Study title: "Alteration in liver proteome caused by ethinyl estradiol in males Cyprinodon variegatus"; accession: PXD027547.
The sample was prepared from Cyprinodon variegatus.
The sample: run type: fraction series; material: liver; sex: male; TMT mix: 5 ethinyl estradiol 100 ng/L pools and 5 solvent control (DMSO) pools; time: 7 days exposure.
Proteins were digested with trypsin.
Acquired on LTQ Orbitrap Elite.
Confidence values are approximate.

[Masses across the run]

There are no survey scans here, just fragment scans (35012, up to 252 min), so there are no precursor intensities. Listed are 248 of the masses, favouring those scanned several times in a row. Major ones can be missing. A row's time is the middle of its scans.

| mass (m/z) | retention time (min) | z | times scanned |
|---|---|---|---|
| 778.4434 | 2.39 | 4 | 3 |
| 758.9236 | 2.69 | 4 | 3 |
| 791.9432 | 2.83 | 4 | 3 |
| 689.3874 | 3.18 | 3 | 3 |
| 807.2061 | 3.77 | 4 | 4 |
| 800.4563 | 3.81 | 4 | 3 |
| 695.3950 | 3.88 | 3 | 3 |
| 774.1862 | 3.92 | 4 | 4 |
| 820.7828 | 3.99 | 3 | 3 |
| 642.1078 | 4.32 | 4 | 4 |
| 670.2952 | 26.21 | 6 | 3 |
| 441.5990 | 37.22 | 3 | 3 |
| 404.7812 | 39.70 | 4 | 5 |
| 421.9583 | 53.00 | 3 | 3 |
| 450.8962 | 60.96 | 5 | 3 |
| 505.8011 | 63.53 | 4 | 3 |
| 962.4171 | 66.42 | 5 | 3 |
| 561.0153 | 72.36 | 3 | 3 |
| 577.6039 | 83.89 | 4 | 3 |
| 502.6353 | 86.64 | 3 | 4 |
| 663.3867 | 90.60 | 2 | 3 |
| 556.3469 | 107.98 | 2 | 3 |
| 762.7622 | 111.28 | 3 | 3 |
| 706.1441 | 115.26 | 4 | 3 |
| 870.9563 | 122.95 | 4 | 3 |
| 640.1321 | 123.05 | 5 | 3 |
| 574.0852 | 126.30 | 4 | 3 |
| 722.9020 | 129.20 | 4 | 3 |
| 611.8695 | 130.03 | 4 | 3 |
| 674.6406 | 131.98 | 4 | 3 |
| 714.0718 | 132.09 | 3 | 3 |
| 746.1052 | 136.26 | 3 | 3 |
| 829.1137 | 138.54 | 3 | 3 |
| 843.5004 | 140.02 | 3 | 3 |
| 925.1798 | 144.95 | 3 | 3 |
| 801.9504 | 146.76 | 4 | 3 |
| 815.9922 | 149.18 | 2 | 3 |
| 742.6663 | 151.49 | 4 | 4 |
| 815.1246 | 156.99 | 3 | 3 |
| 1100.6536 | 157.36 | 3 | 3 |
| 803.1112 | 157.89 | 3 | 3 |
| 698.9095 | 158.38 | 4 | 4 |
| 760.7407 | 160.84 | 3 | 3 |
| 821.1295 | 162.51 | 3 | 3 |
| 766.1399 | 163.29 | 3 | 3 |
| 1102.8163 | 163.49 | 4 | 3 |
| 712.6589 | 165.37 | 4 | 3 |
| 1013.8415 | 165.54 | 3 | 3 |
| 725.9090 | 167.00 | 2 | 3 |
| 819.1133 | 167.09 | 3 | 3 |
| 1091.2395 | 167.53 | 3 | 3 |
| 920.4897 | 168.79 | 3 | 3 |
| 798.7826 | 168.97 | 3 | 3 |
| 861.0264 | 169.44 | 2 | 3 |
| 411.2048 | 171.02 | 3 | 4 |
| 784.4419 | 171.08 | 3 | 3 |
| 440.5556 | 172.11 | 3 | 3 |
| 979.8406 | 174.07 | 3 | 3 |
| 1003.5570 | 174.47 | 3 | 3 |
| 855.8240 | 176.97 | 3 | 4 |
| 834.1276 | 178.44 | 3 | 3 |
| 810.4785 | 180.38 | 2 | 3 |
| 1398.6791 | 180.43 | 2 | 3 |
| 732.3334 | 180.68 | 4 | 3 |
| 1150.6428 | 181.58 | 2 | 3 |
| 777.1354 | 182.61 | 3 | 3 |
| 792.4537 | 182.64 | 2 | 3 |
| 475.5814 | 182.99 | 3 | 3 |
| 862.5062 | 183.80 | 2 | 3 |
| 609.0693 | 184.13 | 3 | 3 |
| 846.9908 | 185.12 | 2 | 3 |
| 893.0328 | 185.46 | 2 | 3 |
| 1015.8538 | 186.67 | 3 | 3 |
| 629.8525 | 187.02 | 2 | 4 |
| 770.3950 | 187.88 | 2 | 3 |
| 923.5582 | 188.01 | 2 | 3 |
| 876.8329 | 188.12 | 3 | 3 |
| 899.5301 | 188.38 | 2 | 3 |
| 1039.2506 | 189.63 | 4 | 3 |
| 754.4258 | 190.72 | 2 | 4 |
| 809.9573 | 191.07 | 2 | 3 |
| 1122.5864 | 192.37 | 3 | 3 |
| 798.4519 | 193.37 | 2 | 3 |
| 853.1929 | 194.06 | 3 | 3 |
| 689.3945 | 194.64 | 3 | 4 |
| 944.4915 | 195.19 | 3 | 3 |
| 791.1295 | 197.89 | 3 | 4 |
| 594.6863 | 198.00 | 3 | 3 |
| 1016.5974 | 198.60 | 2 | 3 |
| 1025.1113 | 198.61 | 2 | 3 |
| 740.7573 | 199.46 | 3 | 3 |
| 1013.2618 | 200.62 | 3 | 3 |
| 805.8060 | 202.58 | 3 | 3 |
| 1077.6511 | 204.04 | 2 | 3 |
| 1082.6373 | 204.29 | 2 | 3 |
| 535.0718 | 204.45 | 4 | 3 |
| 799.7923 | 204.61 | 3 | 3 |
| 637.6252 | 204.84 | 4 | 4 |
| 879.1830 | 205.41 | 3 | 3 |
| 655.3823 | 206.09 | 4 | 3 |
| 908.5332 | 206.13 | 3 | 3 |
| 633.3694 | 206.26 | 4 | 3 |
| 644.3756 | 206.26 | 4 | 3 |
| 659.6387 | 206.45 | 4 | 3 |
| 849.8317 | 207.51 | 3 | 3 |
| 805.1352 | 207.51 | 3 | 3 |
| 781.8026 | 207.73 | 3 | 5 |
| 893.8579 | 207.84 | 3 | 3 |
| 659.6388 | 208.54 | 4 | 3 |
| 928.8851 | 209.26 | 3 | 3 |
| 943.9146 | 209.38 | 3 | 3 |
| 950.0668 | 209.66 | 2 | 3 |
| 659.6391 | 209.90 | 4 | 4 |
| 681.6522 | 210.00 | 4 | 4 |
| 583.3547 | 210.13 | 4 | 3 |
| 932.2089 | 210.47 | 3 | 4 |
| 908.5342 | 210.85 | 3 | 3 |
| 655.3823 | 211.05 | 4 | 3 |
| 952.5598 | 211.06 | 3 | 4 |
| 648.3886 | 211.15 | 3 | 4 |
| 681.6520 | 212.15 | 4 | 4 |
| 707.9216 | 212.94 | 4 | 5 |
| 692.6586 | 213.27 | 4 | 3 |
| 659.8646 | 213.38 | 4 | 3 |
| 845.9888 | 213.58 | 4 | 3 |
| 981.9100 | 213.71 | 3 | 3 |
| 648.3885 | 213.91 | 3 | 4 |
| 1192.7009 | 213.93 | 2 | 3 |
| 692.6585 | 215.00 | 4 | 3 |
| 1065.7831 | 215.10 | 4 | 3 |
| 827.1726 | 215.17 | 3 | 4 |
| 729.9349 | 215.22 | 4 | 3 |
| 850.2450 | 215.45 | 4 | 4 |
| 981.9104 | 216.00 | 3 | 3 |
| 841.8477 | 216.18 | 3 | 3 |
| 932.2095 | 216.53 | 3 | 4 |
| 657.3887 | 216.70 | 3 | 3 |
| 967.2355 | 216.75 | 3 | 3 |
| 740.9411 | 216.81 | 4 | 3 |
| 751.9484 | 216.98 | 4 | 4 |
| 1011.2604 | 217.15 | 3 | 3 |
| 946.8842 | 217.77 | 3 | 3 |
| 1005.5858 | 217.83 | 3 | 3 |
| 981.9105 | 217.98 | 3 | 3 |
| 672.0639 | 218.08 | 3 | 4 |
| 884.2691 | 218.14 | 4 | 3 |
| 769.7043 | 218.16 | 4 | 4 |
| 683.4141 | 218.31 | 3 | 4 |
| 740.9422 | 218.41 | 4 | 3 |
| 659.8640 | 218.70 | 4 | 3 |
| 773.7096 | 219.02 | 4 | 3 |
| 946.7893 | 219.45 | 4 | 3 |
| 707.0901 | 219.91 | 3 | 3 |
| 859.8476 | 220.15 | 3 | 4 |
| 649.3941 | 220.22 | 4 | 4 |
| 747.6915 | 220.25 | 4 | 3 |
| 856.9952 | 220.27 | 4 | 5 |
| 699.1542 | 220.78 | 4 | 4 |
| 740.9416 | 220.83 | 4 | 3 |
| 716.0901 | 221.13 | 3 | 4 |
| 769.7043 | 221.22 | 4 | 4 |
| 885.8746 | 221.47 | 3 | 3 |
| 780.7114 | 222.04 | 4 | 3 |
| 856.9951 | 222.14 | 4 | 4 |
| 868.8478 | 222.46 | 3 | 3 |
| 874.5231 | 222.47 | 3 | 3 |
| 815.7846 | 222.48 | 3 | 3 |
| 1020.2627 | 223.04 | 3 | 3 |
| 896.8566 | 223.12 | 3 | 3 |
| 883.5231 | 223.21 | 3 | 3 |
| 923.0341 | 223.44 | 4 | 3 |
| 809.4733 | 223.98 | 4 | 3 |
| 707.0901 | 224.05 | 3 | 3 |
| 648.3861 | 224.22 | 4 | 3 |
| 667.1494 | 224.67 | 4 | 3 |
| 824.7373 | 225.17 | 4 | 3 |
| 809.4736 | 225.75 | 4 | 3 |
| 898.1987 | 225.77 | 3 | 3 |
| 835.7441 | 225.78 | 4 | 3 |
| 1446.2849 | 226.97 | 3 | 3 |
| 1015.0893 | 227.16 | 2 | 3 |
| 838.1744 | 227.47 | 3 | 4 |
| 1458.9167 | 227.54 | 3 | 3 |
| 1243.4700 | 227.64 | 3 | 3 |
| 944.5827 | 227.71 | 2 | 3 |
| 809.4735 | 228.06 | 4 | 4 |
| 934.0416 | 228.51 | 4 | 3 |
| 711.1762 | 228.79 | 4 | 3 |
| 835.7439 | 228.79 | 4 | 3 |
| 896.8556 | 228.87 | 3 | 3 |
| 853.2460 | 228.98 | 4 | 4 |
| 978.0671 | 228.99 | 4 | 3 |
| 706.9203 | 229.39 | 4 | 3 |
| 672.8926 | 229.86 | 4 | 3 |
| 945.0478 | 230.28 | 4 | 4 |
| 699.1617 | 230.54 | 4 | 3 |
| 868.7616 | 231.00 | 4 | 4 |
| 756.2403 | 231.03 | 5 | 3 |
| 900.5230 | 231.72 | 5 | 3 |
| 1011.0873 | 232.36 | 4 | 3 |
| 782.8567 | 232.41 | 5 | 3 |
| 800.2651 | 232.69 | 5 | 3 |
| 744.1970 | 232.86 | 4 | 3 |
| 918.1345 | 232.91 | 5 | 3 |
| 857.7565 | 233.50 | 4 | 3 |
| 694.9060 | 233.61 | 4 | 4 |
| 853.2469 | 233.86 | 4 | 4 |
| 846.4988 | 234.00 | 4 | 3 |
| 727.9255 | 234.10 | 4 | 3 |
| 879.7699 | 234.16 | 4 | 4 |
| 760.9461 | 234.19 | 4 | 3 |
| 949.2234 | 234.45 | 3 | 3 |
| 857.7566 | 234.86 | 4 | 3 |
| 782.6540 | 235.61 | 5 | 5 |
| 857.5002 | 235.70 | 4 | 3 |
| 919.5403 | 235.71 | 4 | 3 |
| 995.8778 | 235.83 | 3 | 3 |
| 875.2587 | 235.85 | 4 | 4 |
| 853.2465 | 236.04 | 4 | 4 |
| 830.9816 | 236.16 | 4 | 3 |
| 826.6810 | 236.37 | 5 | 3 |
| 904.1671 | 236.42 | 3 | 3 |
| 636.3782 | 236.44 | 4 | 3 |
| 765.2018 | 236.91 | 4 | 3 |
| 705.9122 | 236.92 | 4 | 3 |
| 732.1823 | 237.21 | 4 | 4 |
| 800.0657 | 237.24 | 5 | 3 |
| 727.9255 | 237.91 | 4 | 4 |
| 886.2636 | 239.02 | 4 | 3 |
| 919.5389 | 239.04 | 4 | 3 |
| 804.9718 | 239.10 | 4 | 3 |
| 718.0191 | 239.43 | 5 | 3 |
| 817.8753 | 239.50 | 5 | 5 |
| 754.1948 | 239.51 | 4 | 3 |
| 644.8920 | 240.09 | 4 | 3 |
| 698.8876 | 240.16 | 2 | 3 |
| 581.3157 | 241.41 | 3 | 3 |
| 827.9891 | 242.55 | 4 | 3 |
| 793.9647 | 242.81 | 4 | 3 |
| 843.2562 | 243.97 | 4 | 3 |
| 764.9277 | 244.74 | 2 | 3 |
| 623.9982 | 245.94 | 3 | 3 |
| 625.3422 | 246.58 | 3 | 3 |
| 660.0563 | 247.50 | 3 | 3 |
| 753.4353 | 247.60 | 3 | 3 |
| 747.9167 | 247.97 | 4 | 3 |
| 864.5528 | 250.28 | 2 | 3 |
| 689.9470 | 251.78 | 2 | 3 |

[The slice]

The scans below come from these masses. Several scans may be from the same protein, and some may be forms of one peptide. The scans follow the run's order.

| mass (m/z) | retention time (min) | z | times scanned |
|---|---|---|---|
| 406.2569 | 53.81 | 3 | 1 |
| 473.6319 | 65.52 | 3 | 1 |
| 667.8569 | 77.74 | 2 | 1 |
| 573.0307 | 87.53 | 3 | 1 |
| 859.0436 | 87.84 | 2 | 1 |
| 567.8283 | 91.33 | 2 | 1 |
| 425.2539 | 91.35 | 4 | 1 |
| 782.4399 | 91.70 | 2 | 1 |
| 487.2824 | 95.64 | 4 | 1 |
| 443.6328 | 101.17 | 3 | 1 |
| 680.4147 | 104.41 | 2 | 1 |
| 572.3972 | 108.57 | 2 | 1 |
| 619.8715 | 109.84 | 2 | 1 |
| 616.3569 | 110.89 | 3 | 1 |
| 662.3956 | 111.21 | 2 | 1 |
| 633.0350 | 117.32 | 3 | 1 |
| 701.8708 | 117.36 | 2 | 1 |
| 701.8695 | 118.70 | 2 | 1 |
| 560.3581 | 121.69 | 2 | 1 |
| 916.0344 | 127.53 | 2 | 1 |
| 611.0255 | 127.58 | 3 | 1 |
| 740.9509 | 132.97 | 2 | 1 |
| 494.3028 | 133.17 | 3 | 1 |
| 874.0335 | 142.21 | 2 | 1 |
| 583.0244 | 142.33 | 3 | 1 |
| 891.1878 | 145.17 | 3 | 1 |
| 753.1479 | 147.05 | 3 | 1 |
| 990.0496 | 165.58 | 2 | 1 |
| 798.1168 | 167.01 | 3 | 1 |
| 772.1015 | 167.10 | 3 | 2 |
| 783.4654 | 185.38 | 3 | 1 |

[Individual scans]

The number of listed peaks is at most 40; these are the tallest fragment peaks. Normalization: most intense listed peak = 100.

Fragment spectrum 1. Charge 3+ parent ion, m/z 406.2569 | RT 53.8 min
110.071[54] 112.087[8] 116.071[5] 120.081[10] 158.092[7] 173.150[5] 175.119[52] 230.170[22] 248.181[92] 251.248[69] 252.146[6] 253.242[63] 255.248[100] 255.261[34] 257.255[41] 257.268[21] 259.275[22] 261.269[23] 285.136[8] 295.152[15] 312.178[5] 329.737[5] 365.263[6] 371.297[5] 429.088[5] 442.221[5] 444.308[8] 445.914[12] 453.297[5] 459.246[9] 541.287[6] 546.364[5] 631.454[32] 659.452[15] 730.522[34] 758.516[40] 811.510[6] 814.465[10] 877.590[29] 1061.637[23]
Likeliest peptide: no peptide assigned

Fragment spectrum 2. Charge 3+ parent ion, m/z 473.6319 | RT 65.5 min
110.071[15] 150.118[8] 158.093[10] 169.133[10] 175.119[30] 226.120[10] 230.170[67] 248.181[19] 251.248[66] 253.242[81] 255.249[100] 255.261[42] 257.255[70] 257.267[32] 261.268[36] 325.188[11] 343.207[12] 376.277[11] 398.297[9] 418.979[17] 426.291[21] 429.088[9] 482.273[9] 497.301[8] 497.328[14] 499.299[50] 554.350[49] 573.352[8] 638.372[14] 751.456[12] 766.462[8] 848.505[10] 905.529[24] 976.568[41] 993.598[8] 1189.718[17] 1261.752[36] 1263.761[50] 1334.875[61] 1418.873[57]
Likeliest peptide: [TMT6plex]-PVAGPLRPQVR (99%)
Ion assignments: {"175.119": "y1+", "499.299": "y4+", "993.598": "y9+", "497.301": "y9++", "426.291": "b2+", "497.328": "b3+", "554.350": "b4+", "573.352": "b9++", "158.093": "y1-NH3+", "482.273": "y4-NH3+", "638.372": "y5-NH3+", "751.456": "y6-NH3+", "848.505": "y7-NH3+", "905.529": "y8-NH3+", "976.568": "y9-NH3+", "398.297": "a2+", "1418.873": "p+", "226.120": "internal AGP", "325.188": "internal PQV", "230.170": "intact tag"}

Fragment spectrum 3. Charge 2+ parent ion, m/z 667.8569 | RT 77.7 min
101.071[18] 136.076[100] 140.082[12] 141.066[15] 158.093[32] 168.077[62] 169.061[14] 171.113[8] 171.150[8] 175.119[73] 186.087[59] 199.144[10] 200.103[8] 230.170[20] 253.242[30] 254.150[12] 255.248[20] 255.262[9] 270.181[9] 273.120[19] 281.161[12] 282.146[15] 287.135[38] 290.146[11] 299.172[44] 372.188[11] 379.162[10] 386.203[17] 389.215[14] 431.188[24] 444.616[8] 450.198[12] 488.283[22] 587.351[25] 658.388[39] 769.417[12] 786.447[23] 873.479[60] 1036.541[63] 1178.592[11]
Likeliest peptide: QGIYSQAVVVDR (99%)
Ion assignments: {"175.119": "y1+", "290.146": "y2+", "389.215": "y3+", "488.283": "y4+", "587.351": "y5+", "658.388": "y6+", "786.447": "y7+", "873.479": "y8+", "1036.541": "y9+", "186.087": "b2+", "299.172": "b3+", "273.120": "y2-NH3+", "372.188": "y3-NH3+", "769.417": "y7-NH3+", "168.077": "b2-H2O+", "169.061": "b2-NH3+", "281.161": "b3-H2O+", "282.146": "b3-NH3+", "101.071": "a1+", "158.093": "a2+", "171.113": "internal GI", "171.150": "internal VV-CO", "199.144": "internal VV", "200.103": "internal QA", "270.181": "internal AVV", "287.135": "internal SQA", "379.162": "internal YSQ", "386.203": "internal SQAV", "450.198": "internal YSQA", "136.076": "Imm-Y"}

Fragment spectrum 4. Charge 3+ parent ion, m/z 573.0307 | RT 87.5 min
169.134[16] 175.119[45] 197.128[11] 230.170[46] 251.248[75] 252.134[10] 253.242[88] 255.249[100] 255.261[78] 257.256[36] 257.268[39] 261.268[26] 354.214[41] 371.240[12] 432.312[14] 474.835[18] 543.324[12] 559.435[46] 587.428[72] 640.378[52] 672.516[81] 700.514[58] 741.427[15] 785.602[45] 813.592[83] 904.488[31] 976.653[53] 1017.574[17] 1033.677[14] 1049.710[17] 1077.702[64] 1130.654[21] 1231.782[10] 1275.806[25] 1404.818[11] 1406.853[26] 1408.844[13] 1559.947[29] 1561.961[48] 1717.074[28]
Likeliest peptide: [TMT6plex]-K[TMT6plex]IIYTPTAPVR (99%)
Ion assignments: {"175.119": "y1+", "371.240": "y3+", "543.324": "y5+", "640.378": "y6+", "741.427": "y7+", "904.488": "y8+", "1017.574": "y9+", "1130.654": "y10+", "587.428": "b1+", "700.514": "b2+", "813.592": "b3+", "976.653": "b4+", "1077.702": "b5+", "1275.806": "b7+", "354.214": "y3-NH3+", "559.435": "a1+", "672.516": "a2+", "785.602": "a3+", "1049.710": "a5+", "1717.074": "p+", "169.134": "internal PV-CO", "197.128": "internal PV", "230.170": "intact tag"}

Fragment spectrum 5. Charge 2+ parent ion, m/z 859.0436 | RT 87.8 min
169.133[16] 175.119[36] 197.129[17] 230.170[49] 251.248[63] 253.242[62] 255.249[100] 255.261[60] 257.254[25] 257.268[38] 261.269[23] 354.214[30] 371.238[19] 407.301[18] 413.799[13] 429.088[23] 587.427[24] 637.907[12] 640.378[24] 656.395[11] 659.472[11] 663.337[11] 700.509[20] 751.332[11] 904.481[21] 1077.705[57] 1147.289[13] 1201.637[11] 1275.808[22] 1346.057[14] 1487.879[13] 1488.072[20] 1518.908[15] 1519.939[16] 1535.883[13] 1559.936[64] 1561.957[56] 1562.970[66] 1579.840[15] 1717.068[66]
The same neutral mass as scan 4, at another charge and at about the same time. Shared peaks include scan 4's b1+, b2+, b5+, b7+, y1+, y3+, y6+ and y8+.
Likeliest peptide: [TMT6plex]-K[TMT6plex]IIYTPTAPVR (99%)
Ion assignments: {"175.119": "y1+", "371.238": "y3+", "640.378": "y6+", "904.481": "y8+", "587.427": "b1+", "700.509": "b2+", "1077.705": "b5+", "1275.808": "b7+", "354.214": "y3-NH3+", "1717.068": "p+", "230.170": "intact tag"}

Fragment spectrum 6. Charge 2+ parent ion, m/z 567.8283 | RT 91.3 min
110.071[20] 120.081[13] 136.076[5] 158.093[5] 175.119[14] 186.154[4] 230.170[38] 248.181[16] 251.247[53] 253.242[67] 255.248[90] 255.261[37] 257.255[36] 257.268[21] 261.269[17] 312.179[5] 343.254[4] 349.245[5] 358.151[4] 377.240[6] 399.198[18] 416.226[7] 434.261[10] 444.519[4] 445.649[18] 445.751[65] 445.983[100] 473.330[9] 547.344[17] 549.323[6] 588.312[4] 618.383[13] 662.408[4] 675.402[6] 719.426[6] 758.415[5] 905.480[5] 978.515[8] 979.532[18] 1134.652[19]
Likeliest peptide: [TMT6plex]-FGLATPGSR (99%)
Ion assignments: {"175.119": "y1+", "416.226": "y4+", "588.312": "y6+", "758.415": "y8+", "377.240": "b1+", "434.261": "b2+", "547.344": "b3+", "618.383": "b4+", "719.426": "b5+", "158.093": "y1-NH3+", "399.198": "y4-NH3+", "349.245": "a1+", "1134.652": "p+", "120.081": "Imm-F", "230.170": "intact tag"}

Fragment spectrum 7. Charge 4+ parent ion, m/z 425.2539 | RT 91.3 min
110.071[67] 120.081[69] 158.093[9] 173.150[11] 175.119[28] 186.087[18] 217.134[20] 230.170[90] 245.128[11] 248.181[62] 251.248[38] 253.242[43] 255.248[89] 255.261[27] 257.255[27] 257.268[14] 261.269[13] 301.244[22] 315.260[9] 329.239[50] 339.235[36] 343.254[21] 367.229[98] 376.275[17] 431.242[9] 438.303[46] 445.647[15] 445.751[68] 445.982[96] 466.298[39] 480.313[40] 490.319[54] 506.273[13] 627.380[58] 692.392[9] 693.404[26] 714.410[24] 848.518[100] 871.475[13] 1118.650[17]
Likeliest peptide: [TMT6plex]-HIFLPFSHNK[TMT6plex] (99%)
Ion assignments: {"376.275": "y1+", "490.319": "y2+", "714.410": "y4+", "431.242": "y5++", "367.229": "b1+", "480.313": "b2+", "627.380": "b3+", "339.235": "a1+", "110.071": "Imm-H", "120.081": "Imm-F", "230.170": "intact tag"}

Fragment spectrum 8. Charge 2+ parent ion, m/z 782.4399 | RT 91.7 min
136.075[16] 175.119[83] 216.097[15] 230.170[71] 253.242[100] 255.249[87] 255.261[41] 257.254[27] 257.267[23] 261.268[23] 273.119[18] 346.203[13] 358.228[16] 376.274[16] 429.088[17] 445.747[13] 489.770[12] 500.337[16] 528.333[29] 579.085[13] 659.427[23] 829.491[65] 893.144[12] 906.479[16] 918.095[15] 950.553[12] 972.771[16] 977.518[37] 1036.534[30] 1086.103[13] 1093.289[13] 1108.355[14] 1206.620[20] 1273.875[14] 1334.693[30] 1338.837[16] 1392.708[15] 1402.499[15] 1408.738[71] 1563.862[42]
Against scan 3, this peptide measures about 229.17 Da heavier. Recurring here: scan 3's y1+ and y9+. Moved by the same mass: scan 3's b3+ to 528.333.
Likeliest peptide: [TMT6plex]-QGIYSQAVVVDR (90%)
Ion assignments: {"175.119": "y1+", "1036.534": "y9+", "1206.620": "y11+", "358.228": "b1+", "528.333": "b3+", "906.479": "b6+", "977.518": "b7+", "273.119": "y2-NH3+", "500.337": "a3+", "1563.862": "p+", "136.075": "Imm-Y", "230.170": "intact tag"}

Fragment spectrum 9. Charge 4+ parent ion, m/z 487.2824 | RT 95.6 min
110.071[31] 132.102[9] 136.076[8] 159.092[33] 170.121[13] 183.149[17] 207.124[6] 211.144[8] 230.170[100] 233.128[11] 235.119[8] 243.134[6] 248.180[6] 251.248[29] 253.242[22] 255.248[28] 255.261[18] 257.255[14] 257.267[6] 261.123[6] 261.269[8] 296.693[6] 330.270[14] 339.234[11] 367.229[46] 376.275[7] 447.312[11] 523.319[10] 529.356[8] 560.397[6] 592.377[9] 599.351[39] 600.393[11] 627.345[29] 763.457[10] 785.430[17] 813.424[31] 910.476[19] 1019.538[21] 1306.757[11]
Likeliest peptide: [TMT6plex]-HPYWPHK[TMT6plex]PIAEL (90%)
Ion assignments: {"132.102": "y1+", "367.229": "b1+", "627.345": "b3+", "813.424": "b4+", "910.476": "b5+", "243.134": "y2-H2O+", "339.234": "a1+", "599.351": "a3+", "785.430": "a4+", "592.377": "internal PHK[TMT6plex]", "110.071": "Imm-H", "136.076": "Imm-Y", "159.092": "Imm-W", "230.170": "intact tag"}

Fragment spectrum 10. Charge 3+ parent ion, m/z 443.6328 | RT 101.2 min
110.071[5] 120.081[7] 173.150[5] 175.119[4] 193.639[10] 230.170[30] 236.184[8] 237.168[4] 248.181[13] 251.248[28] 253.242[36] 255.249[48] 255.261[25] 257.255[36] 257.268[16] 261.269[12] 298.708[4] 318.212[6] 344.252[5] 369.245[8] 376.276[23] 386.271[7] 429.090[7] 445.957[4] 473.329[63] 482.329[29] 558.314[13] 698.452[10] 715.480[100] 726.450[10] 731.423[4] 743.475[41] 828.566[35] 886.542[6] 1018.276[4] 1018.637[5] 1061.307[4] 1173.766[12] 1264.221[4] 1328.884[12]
Likeliest peptide: [TMT6plex]-RLPFIPK[TMT6plex] (70%)
Ion assignments: {"376.276": "y1+", "473.329": "y2+", "237.168": "y2++", "386.271": "b1+", "193.639": "b1++", "298.708": "b3++", "743.475": "b4+", "482.329": "b2-NH3+", "726.450": "b4-NH3+", "715.480": "a4+", "1328.884": "p+", "120.081": "Imm-F", "230.170": "intact tag"}

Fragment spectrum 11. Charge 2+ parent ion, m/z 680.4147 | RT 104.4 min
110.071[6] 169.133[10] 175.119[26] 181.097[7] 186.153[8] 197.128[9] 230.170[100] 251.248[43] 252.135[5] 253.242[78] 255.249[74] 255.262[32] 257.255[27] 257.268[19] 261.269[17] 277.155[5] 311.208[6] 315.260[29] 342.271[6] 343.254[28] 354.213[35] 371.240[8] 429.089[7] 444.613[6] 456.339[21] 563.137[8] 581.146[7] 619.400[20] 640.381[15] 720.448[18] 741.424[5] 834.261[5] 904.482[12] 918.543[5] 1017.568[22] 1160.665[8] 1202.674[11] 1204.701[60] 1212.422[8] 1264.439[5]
Compared with scan 4, this peptide measures about 357.26 Da lighter. Recurring here: scan 4's y1+, y3+, y6+, y7+, y8+ and y9+. Shifted by that mass: scan 4's b2+ to 343.254 (b1+ here), b3+ to 456.339 (b2+ here), b4+ to 619.400 (b3+ here), b5+ to 720.448 (b4+ here), b7+ to 918.543 (b6+ here).
Likeliest peptide: [TMT6plex]-IIYTPTAPVR (99%)
Ion assignments: {"175.119": "y1+", "371.240": "y3+", "640.381": "y6+", "741.424": "y7+", "904.482": "y8+", "1017.568": "y9+", "343.254": "b1+", "456.339": "b2+", "619.400": "b3+", "720.448": "b4+", "918.543": "b6+", "354.213": "y3-NH3+", "315.260": "a1+", "230.170": "intact tag"}

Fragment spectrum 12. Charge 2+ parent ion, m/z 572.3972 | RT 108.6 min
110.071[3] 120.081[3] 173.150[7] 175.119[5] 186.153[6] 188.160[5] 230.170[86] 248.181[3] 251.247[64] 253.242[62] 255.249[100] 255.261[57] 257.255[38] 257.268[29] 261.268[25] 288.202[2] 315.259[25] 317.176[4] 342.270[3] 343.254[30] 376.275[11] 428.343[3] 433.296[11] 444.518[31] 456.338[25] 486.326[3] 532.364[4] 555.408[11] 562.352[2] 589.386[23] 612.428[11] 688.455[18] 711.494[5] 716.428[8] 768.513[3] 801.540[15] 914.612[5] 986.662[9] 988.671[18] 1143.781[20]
Likeliest peptide: [TMT6plex]-ILVGVGK[TMT6plex] (98%)
Ion assignments: {"376.275": "y1+", "433.296": "y2+", "532.364": "y3+", "589.386": "y4+", "688.455": "y5+", "801.540": "y6+", "343.254": "b1+", "456.338": "b2+", "555.408": "b3+", "612.428": "b4+", "711.494": "b5+", "768.513": "b6+", "315.259": "a1+", "428.343": "a2+", "1143.781": "p+", "230.170": "intact tag"}

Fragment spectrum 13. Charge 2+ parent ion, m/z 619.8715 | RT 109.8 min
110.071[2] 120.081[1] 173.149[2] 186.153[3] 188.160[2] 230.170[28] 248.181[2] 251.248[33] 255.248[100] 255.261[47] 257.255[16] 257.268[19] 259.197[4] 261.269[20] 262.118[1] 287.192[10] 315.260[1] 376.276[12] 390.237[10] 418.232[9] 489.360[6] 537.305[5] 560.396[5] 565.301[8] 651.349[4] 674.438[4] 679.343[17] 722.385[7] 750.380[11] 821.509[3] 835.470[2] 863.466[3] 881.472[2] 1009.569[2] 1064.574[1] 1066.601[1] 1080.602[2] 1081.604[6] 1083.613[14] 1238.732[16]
Likeliest peptide: [TMT6plex]-GMFNALK[TMT6plex] (99%)
Ion assignments: {"376.276": "y1+", "489.360": "y2+", "560.396": "y3+", "674.438": "y4+", "821.509": "y5+", "287.192": "b1+", "418.232": "b2+", "565.301": "b3+", "679.343": "b4+", "750.380": "b5+", "863.466": "b6+", "259.197": "a1+", "390.237": "a2+", "537.305": "a3+", "651.349": "a4+", "722.385": "a5+", "835.470": "a6+", "1238.732": "p+", "120.081": "Imm-F", "230.170": "intact tag"}

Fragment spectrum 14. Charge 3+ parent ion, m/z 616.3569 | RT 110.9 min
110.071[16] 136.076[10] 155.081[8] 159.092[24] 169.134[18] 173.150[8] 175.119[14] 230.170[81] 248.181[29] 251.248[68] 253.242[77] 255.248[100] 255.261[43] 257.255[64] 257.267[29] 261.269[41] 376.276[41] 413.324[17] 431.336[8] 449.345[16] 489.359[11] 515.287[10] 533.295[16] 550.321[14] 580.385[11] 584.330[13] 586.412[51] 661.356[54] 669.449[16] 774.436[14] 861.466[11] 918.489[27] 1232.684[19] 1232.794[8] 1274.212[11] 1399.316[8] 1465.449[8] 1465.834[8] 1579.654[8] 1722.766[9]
Likeliest peptide: [TMT6plex]-MATQLSGPVM[Oxidation]PIK[TMT6plex] (99%)
Ion assignments: {"376.276": "y1+", "489.359": "y2+", "586.412": "y3+", "533.295": "b3+", "661.356": "b4+", "774.436": "b5+", "861.466": "b6+", "918.489": "b7+", "669.449": "y4-CH4SO+", "515.287": "b3-H2O+", "230.170": "intact tag"}

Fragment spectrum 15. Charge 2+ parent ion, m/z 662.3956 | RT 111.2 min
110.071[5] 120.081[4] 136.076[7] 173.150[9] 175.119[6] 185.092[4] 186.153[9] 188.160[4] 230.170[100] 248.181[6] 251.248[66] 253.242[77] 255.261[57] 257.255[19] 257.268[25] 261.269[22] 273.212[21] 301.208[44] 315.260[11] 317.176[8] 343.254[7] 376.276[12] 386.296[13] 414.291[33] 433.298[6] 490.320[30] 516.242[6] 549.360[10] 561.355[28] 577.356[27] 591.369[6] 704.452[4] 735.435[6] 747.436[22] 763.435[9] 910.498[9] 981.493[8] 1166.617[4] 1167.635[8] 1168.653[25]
Likeliest peptide: [TMT6plex]-ALYWAGGK[TMT6plex] (99%)
Ion assignments: {"376.276": "y1+", "433.298": "y2+", "490.320": "y3+", "561.355": "y4+", "747.436": "y5+", "910.498": "y6+", "301.208": "b1+", "414.291": "b2+", "577.356": "b3+", "763.435": "b4+", "273.212": "a1+", "386.296": "a2+", "549.360": "a3+", "735.435": "a4+", "136.076": "Imm-Y", "230.170": "intact tag"}

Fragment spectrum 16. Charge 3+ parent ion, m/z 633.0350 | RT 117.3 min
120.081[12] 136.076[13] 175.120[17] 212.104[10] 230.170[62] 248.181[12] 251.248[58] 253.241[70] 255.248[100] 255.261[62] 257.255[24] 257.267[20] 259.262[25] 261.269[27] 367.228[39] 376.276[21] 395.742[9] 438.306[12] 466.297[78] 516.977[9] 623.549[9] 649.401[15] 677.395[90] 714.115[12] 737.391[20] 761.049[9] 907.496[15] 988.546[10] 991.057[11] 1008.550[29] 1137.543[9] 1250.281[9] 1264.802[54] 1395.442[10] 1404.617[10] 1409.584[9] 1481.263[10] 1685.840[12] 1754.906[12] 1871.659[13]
Likeliest peptide: [TMT6plex]-HVPNLVTGIYTIGQR (99%)
Ion assignments: {"175.120": "y1+", "737.391": "y6+", "907.496": "y8+", "1008.550": "y9+", "367.228": "b1+", "466.297": "b2+", "677.395": "b4+", "395.742": "b5++", "438.306": "a2+", "649.401": "a4+", "136.076": "Imm-Y", "230.170": "intact tag"}

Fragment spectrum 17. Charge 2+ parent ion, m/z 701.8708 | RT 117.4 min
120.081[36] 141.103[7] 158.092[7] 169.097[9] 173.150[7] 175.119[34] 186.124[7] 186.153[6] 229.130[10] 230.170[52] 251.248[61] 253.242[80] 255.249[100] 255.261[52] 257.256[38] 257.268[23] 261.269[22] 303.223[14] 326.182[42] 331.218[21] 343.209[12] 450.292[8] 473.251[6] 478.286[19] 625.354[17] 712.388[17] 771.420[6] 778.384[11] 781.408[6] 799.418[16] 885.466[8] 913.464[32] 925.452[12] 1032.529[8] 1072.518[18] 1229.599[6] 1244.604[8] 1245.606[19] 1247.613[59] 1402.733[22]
Likeliest peptide: [TMT6plex]-TFFSSNFPAR (99%)
Ion assignments: {"175.119": "y1+", "343.209": "y3+", "778.384": "y7+", "925.452": "y8+", "1072.518": "y9+", "331.218": "b1+", "478.286": "b2+", "625.354": "b3+", "712.388": "b4+", "799.418": "b5+", "913.464": "b6+", "158.092": "y1-NH3+", "229.130": "y2-NH3+", "326.182": "y3-NH3+", "473.251": "y4-NH3+", "781.408": "b5-H2O+", "303.223": "a1+", "450.292": "a2+", "771.420": "a5+", "885.466": "a6+", "1402.733": "p+", "120.081": "Imm-F", "230.170": "intact tag"}

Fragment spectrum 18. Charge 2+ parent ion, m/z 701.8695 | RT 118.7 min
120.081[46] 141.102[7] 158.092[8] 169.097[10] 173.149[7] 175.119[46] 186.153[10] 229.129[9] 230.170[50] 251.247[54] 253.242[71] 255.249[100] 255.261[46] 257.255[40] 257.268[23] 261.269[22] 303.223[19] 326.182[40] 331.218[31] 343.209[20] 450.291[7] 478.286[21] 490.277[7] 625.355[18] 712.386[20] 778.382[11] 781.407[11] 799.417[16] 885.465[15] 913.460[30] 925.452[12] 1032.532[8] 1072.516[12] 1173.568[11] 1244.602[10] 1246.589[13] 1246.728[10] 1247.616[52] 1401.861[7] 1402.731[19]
The same precursor as scan 17. The peaks in common include that scan's b4+, b5+, b6+, y1+, y3+, y7+, y8+ and y9+.
Likeliest peptide: [TMT6plex]-TFFSSNFPAR (99%)
Ion assignments: {"175.119": "y1+", "343.209": "y3+", "490.277": "y4+", "778.382": "y7+", "925.452": "y8+", "1072.516": "y9+", "331.218": "b1+", "478.286": "b2+", "625.355": "b3+", "712.386": "b4+", "799.417": "b5+", "913.460": "b6+", "158.092": "y1-NH3+", "229.129": "y2-NH3+", "326.182": "y3-NH3+", "781.407": "b5-H2O+", "303.223": "a1+", "450.291": "a2+", "885.465": "a6+", "1402.731": "p+", "120.081": "Imm-F", "230.170": "intact tag"}

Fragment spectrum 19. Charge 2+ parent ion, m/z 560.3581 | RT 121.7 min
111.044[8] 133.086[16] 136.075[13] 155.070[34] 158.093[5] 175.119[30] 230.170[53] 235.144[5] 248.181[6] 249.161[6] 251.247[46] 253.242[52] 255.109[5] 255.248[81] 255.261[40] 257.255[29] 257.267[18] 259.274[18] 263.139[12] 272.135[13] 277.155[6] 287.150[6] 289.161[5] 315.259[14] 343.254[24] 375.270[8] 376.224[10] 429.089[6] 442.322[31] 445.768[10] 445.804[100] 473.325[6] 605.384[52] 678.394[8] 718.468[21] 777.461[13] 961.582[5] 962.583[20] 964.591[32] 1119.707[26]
Likeliest peptide: [TMT6plex]-LVYILNR (98%)
Ion assignments: {"175.119": "y1+", "289.161": "y2+", "678.394": "y5+", "777.461": "y6+", "343.254": "b1+", "442.322": "b2+", "605.384": "b3+", "718.468": "b4+", "158.093": "y1-NH3+", "272.135": "y2-NH3+", "315.259": "a1+", "1119.707": "p+", "376.224": "internal VYI", "136.075": "Imm-Y", "230.170": "intact tag"}

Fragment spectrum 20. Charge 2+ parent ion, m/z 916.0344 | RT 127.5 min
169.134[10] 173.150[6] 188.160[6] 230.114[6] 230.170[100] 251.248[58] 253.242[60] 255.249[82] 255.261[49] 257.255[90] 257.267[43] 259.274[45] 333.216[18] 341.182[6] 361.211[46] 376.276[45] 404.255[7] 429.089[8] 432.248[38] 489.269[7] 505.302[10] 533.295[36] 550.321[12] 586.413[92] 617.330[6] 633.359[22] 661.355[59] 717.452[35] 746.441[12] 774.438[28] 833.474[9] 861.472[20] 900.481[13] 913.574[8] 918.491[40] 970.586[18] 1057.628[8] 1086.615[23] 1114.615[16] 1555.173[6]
Compared with scan 14, this peptide measures about 15.99 Da lighter. Recurring here: scan 14's b3+, b4+, b5+, b6+, b7+, y1+ and y3+.
Likeliest peptide: [TMT6plex]-MATQLSGPVMPIK[TMT6plex] (99%)
Ion assignments: {"376.276": "y1+", "586.413": "y3+", "717.452": "y4+", "913.574": "y6+", "1057.628": "y8+", "361.211": "b1+", "432.248": "b2+", "533.295": "b3+", "661.355": "b4+", "774.438": "b5+", "861.472": "b6+", "918.491": "b7+", "1114.615": "b9+", "900.481": "b7-H2O+", "333.216": "a1+", "404.255": "a2+", "505.302": "a3+", "633.359": "a4+", "746.441": "a5+", "833.474": "a6+", "1086.615": "a9+", "230.114": "internal TQ", "341.182": "internal SGPV", "230.170": "intact tag"}

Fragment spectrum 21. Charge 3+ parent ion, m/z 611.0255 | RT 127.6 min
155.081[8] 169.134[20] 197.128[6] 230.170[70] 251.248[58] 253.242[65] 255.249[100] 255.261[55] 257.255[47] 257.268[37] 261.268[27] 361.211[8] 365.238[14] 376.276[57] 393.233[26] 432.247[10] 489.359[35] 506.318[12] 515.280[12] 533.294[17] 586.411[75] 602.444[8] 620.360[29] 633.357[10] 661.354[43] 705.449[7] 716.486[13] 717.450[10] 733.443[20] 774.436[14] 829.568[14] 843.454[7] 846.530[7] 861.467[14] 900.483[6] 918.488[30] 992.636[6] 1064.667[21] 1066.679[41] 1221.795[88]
The same neutral mass as scan 20, at another charge and at about the same time. The peaks in common include that scan's b3+, b4+, b5+, b6+, b7+, y1+, y3+ and y4+.
Likeliest peptide: [TMT6plex]-MATQLSGPVMPIK[TMT6plex] (99%)
Ion assignments: {"376.276": "y1+", "489.359": "y2+", "586.411": "y3+", "717.450": "y4+", "361.211": "b1+", "432.247": "b2+", "533.294": "b3+", "661.354": "b4+", "774.436": "b5+", "861.467": "b6+", "918.488": "b7+", "515.280": "b3-H2O+", "843.454": "b6-H2O+", "900.483": "b7-H2O+", "633.357": "a4+", "230.170": "intact tag"}

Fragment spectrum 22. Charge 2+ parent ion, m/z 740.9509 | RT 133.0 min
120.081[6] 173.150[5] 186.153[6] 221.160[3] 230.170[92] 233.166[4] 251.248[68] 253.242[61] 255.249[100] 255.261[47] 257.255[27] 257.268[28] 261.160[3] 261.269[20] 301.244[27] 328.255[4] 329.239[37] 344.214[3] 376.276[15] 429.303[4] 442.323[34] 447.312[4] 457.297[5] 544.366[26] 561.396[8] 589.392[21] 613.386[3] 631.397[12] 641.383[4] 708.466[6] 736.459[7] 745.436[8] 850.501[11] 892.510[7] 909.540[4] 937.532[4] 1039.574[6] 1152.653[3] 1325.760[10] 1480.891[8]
Likeliest peptide: [TMT6plex]-VLFFNSPAK[TMT6plex] (99%)
Ion assignments: {"376.276": "y1+", "447.312": "y2+", "544.366": "y3+", "631.397": "y4+", "745.436": "y5+", "892.510": "y6+", "1039.574": "y7+", "1152.653": "y8+", "329.239": "b1+", "442.323": "b2+", "589.392": "b3+", "736.459": "b4+", "850.501": "b5+", "937.532": "b6+", "429.303": "y2-H2O+", "613.386": "y4-H2O+", "301.244": "a1+", "561.396": "a3+", "708.466": "a4+", "909.540": "a6+", "1480.891": "p+", "120.081": "Imm-F", "230.170": "intact tag"}

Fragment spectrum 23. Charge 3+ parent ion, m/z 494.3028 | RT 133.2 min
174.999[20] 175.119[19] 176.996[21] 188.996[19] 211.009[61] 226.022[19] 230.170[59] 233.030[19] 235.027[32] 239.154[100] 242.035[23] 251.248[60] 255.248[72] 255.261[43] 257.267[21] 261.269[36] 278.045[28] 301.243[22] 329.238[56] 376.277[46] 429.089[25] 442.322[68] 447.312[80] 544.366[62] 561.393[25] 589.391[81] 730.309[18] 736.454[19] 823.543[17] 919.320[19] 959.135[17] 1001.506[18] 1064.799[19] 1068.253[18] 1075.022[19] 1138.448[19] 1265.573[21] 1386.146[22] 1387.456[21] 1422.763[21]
Same neutral mass as scan 22, in a different charge state and at about the same time. The peaks in common include scan 22's b1+, b2+, b3+, b4+, y1+, y2+ and y3+.
Likeliest peptide: [TMT6plex]-VLFFNSPAK[TMT6plex] (99%)
Ion assignments: {"376.277": "y1+", "447.312": "y2+", "544.366": "y3+", "329.238": "b1+", "442.322": "b2+", "589.391": "b3+", "736.454": "b4+", "301.243": "a1+", "561.393": "a3+", "230.170": "intact tag"}

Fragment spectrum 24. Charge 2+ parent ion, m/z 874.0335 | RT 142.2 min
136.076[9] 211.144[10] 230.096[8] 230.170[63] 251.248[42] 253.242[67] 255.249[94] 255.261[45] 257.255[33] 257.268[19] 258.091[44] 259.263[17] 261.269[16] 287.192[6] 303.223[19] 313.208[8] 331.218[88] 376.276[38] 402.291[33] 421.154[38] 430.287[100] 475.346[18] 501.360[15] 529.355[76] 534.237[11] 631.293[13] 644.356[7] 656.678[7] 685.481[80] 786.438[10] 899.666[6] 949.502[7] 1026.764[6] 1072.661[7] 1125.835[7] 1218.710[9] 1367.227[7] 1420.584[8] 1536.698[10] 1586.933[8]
Likeliest peptide: [TMT6plex]-TVVPC[Carbamidomethyl]YLPIVK[TMT6plex] (99%)
Ion assignments: {"376.276": "y1+", "475.346": "y2+", "685.481": "y4+", "1218.710": "y8+", "331.218": "b1+", "430.287": "b2+", "529.355": "b3+", "786.438": "b5+", "949.502": "b6+", "303.223": "a1+", "402.291": "a2+", "501.360": "a3+", "211.144": "internal LP", "230.096": "internal PC[Carbamidomethyl]-CO", "258.091": "internal PC[Carbamidomethyl]", "421.154": "internal PC[Carbamidomethyl]Y", "534.237": "internal PC[Carbamidomethyl]YL", "631.293": "internal PC[Carbamidomethyl]YLP", "136.076": "Imm-Y", "230.170": "intact tag"}

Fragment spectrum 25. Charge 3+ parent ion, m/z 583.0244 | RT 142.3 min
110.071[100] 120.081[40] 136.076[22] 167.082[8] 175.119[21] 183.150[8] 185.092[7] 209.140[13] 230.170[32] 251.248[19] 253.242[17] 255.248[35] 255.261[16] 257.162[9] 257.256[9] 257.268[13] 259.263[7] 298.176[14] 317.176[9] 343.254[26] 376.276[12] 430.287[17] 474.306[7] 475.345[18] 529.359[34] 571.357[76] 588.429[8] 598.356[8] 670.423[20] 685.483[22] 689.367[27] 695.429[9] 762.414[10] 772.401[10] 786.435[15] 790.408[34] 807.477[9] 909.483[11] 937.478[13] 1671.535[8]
Same neutral mass as scan 24, at another charge and at about the same time. Shared peaks include that scan's b2+, b3+, b5+, y1+, y2+ and y4+.
Likeliest peptide: [TMT6plex]-TVVPC[Carbamidomethyl]YLPIVK[TMT6plex] (99%)
Ion assignments: {"376.276": "y1+", "475.345": "y2+", "588.429": "y3+", "685.483": "y4+", "430.287": "b2+", "529.359": "b3+", "786.435": "b5+", "136.076": "Imm-Y", "230.170": "intact tag"}
Looks chimeric with: [TMT6plex]-LWC[Carbamidomethyl]TFHVPSLVR/3 at m/z 581.99, with y1+ 175.119, y4+ 474.306, y5+ 571.357, y6+ 670.423, b3+ 689.367, b4+ 790.408, b5+ 937.478

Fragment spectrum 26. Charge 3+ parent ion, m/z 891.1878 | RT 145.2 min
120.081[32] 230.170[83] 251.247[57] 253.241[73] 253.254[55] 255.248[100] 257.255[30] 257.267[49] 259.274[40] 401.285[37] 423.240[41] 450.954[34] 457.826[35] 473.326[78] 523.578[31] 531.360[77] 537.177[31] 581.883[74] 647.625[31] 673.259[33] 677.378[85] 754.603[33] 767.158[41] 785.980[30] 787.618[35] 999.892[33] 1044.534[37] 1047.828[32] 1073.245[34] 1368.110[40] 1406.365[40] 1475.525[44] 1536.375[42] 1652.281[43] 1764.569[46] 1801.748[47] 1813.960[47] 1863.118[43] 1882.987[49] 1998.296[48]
Likeliest peptide: [TMT6plex]-K[TMT6plex]TLLFTFNVPGYGNTSPK[TMT6plex] (70%)
Ion assignments: {"473.326": "y2+", "401.285": "b3++", "457.826": "b4++", "531.360": "b5++", "581.883": "b6++", "120.081": "Imm-F", "230.170": "intact tag"}

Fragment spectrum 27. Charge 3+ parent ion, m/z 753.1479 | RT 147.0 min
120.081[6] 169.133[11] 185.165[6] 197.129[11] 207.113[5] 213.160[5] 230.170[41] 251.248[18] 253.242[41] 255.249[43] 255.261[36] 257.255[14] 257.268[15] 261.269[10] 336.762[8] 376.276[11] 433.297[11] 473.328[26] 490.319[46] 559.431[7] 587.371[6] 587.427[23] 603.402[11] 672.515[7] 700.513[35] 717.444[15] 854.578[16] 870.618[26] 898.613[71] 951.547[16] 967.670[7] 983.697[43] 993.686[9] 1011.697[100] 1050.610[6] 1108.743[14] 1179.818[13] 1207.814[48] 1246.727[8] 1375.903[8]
Likeliest peptide: [TMT6plex]-K[TMT6plex]IPTLPVVSFNIGGK[TMT6plex] (99%)
Ion assignments: {"376.276": "y1+", "433.297": "y2+", "490.319": "y3+", "603.402": "y4+", "717.444": "y5+", "951.547": "y7+", "1050.610": "y8+", "1246.727": "y10+", "587.427": "b1+", "700.513": "b2+", "898.613": "b4+", "1011.697": "b5+", "1108.743": "b6+", "1207.814": "b7+", "993.686": "b5-H2O+", "1375.903": "b9-H2O+", "559.431": "a1+", "672.515": "a2+", "870.618": "a4+", "983.697": "a5+", "1179.818": "a7+", "169.133": "internal PV-CO", "197.129": "internal PV", "120.081": "Imm-F", "230.170": "intact tag"}

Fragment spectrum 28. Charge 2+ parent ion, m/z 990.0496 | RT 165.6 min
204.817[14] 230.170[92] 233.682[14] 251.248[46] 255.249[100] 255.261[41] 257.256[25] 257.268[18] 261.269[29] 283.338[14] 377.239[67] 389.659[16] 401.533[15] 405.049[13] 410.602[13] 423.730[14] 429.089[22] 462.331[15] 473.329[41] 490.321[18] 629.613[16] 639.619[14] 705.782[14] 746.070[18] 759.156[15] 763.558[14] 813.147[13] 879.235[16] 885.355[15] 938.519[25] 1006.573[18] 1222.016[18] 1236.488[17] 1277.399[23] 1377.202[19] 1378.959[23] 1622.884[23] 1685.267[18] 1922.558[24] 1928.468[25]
Likeliest peptide: no confident match

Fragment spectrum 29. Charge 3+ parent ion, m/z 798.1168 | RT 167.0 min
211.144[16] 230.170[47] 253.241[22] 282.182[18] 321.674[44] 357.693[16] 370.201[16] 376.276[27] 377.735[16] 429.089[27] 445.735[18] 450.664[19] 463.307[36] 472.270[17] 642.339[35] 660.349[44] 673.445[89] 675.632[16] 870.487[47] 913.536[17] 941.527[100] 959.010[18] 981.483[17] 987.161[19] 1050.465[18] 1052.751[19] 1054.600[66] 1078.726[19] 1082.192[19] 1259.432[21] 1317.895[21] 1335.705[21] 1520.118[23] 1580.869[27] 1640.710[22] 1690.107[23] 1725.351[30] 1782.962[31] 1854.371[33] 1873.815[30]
Likeliest peptide: [TMT6plex]-QNTSPLALISGMNYPLSK[TMT6plex] (90%)
Ion assignments: {"376.276": "y1+", "463.307": "y2+", "673.445": "y4+", "472.270": "b2+", "660.349": "b4+", "870.487": "b6+", "941.527": "b7+", "1054.600": "b8+", "642.339": "b4-H2O+", "282.182": "internal PLA", "230.170": "intact tag"}

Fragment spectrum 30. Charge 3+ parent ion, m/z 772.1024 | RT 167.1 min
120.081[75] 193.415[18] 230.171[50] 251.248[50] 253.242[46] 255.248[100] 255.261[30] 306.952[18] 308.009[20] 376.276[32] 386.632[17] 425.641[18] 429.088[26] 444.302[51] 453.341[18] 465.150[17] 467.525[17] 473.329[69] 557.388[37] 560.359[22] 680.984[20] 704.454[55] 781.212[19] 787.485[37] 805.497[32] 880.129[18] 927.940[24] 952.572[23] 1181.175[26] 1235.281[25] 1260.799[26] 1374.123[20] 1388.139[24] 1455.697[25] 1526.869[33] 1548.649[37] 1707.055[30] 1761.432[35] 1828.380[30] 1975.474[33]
Likeliest peptide: [TMT6plex]-TLLFTFNVPGYGNTSPK[TMT6plex] (95%)
Ion assignments: {"376.276": "y1+", "473.329": "y2+", "560.359": "y3+", "444.302": "b2+", "557.388": "b3+", "704.454": "b4+", "805.497": "b5+", "952.572": "b6+", "787.485": "b5-H2O+", "120.081": "Imm-F", "230.171": "intact tag"}

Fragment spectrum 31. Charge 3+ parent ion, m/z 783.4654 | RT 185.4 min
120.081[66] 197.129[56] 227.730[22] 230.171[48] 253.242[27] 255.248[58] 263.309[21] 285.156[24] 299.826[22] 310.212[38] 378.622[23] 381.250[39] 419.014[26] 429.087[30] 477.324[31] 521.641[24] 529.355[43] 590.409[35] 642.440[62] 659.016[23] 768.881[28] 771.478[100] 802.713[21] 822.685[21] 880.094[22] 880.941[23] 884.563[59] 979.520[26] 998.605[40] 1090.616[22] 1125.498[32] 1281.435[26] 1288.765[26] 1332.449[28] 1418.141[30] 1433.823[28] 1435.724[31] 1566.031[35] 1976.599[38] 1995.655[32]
Likeliest peptide: [TMT6plex]-VSLLELNFLPTSGSALTK[TMT6plex] (90%)
Ion assignments: {"477.324": "y2+", "590.409": "y3+", "1090.616": "y9+", "529.355": "b3+", "642.440": "b4+", "771.478": "b5+", "884.563": "b6+", "998.605": "b7+", "120.081": "Imm-F", "230.171": "intact tag"}

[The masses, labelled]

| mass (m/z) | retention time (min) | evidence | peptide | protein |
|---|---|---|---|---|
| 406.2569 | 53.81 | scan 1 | no label | - |
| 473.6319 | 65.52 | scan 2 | [TMT6plex]-PVAGPLRPQVR | 60S ribosomal protein L13 (A0A3Q2DCX1) |
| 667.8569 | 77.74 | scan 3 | QGIYSQAVVVDR | 2-iminobutanoate/2-iminopropanoate deaminase (A0A3Q2DJZ4) |
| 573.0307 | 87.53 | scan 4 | [TMT6plex]-K[TMT6plex]IIYTPTAPVR | 2-iminobutanoate/2-iminopropanoate deaminase (A0A3Q2DJZ4) |
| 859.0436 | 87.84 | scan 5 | [TMT6plex]-K[TMT6plex]IIYTPTAPVR | 2-iminobutanoate/2-iminopropanoate deaminase (A0A3Q2DJZ4) |
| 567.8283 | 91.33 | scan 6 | [TMT6plex]-FGLATPGSR | Oxygen-dependent coproporphyrinogen-III oxidase, mitochondrial (A0A3Q2EG19) |
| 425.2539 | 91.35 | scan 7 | [TMT6plex]-HIFLPFSHNK[TMT6plex] | Vitellogenin domain-containing protein (A0A3Q2C9I7) |
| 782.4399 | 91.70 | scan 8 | [TMT6plex]-QGIYSQAVVVDR | 2-iminobutanoate/2-iminopropanoate deaminase (A0A3Q2DJZ4) |
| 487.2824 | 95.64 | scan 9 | [TMT6plex]-HPYWPHK[TMT6plex]PIAEL | ATP synthase subunit d, mitochondrial (A0A3Q2EHS2) |
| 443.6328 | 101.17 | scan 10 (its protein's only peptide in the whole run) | [TMT6plex]-RLPFIPK[TMT6plex] (uncertain) | BOP1, if the peptide is right (rests on one peptide) |
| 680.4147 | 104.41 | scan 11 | [TMT6plex]-IIYTPTAPVR | 2-iminobutanoate/2-iminopropanoate deaminase (A0A3Q2DJZ4) |
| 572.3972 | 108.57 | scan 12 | [TMT6plex]-ILVGVGK[TMT6plex] | Splicing factor 3B subunit 3 (A0A3Q2E046) |
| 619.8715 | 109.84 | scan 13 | [TMT6plex]-GMFNALK[TMT6plex] | ATP synthase subunit d, mitochondrial (A0A3Q2EHS2) |
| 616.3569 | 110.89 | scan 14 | [TMT6plex]-MATQLSGPVM[Oxidation]PIK[TMT6plex] | 60S ribosomal protein L13 (A0A3Q2DCX1) |
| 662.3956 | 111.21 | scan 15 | [TMT6plex]-ALYWAGGK[TMT6plex] | Vitellogenin domain-containing protein (A0A3Q2C9I7) |
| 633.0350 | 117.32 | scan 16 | [TMT6plex]-HVPNLVTGIYTIGQR | Splicing factor 3B subunit 3 (A0A3Q2E046) |
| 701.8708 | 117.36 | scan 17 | [TMT6plex]-TFFSSNFPAR | 2-iminobutanoate/2-iminopropanoate deaminase (A0A3Q2DJZ4) |
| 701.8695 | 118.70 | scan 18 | [TMT6plex]-TFFSSNFPAR | 2-iminobutanoate/2-iminopropanoate deaminase (A0A3Q2DJZ4) |
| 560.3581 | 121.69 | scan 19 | [TMT6plex]-LVYILNR | Splicing factor 3B subunit 3 (A0A3Q2E046) |
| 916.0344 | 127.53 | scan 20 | [TMT6plex]-MATQLSGPVMPIK[TMT6plex] | 60S ribosomal protein L13 (A0A3Q2DCX1) |
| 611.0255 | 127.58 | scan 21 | [TMT6plex]-MATQLSGPVMPIK[TMT6plex] | 60S ribosomal protein L13 (A0A3Q2DCX1) |
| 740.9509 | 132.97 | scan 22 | [TMT6plex]-VLFFNSPAK[TMT6plex] | 26S proteasome non-ATPase regulatory subunit 8 (A0A3Q2C9F3) |
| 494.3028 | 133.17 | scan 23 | [TMT6plex]-VLFFNSPAK[TMT6plex] | 26S proteasome non-ATPase regulatory subunit 8 (A0A3Q2C9F3) |
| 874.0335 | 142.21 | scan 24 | [TMT6plex]-TVVPC[Carbamidomethyl]YLPIVK[TMT6plex] | Oxygen-dependent coproporphyrinogen-III oxidase, mitochondrial (A0A3Q2EG19) |
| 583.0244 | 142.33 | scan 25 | [TMT6plex]-TVVPC[Carbamidomethyl]YLPIVK[TMT6plex] | Oxygen-dependent coproporphyrinogen-III oxidase, mitochondrial (A0A3Q2EG19) |
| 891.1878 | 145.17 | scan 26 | [TMT6plex]-K[TMT6plex]TLLFTFNVPGYGNTSPK[TMT6plex] (uncertain) | PAT complex subunit CCDC47 (A0A3Q2CV64), if the peptide is right |
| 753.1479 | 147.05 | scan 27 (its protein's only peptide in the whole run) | [TMT6plex]-K[TMT6plex]IPTLPVVSFNIGGK[TMT6plex] | Cathepsin D-like (A0A3Q2FFH7) (rests on one peptide) |
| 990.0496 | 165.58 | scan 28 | no label | - |
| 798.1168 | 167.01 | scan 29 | [TMT6plex]-QNTSPLALISGMNYPLSK[TMT6plex] | Vitellogenin domain-containing protein (A0A3Q2C9I7) |
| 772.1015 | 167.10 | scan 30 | [TMT6plex]-TLLFTFNVPGYGNTSPK[TMT6plex] | PAT complex subunit CCDC47 (A0A3Q2CV64) |
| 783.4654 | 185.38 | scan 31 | [TMT6plex]-VSLLELNFLPTSGSALTK[TMT6plex] | 26S proteasome non-ATPase regulatory subunit 8 (A0A3Q2C9F3) |

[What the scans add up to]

- Scans 2, 14, 20 and 21: 2 peptides of 60S ribosomal protein L13 (A0A3Q2DCX1). These scans cover residues 50-60 and 146-158 of its 211 residues.
- Scans 3, 4, 5, 8, 11, 17 and 18: 4 peptides of 2-iminobutanoate/2-iminopropanoate deaminase (A0A3Q2DJZ4). These scans cover residues 7-29 and 98-107 of its 135 residues.
- Scans 6, 24 and 25: 2 peptides of Oxygen-dependent coproporphyrinogen-III oxidase, mitochondrial (A0A3Q2EG19). These scans cover residues 349-359 and 394-402 of its 442 residues.
- Scans 7, 15 and 29: 3 peptides of Vitellogenin domain-containing protein (A0A3Q2C9I7). These scans cover residues 207-224, 252-261 and 689-696 of its 808 residues.
- Scans 9 and 13: 2 peptides of ATP synthase subunit d, mitochondrial (A0A3Q2EHS2). These scans cover residues 26-32 and 150-161 of its 161 residues.
- Scans 12, 16 and 19: 3 peptides of Splicing factor 3B subunit 3 (A0A3Q2E046). These scans cover residues 140-146, 959-965 and 985-999 of its 1217 residues.
- Scans 22, 23 and 31: 2 peptides of 26S proteasome non-ATPase regulatory subunit 8 (A0A3Q2C9F3). These scans cover residues 36-53 and 205-213 of its 265 residues.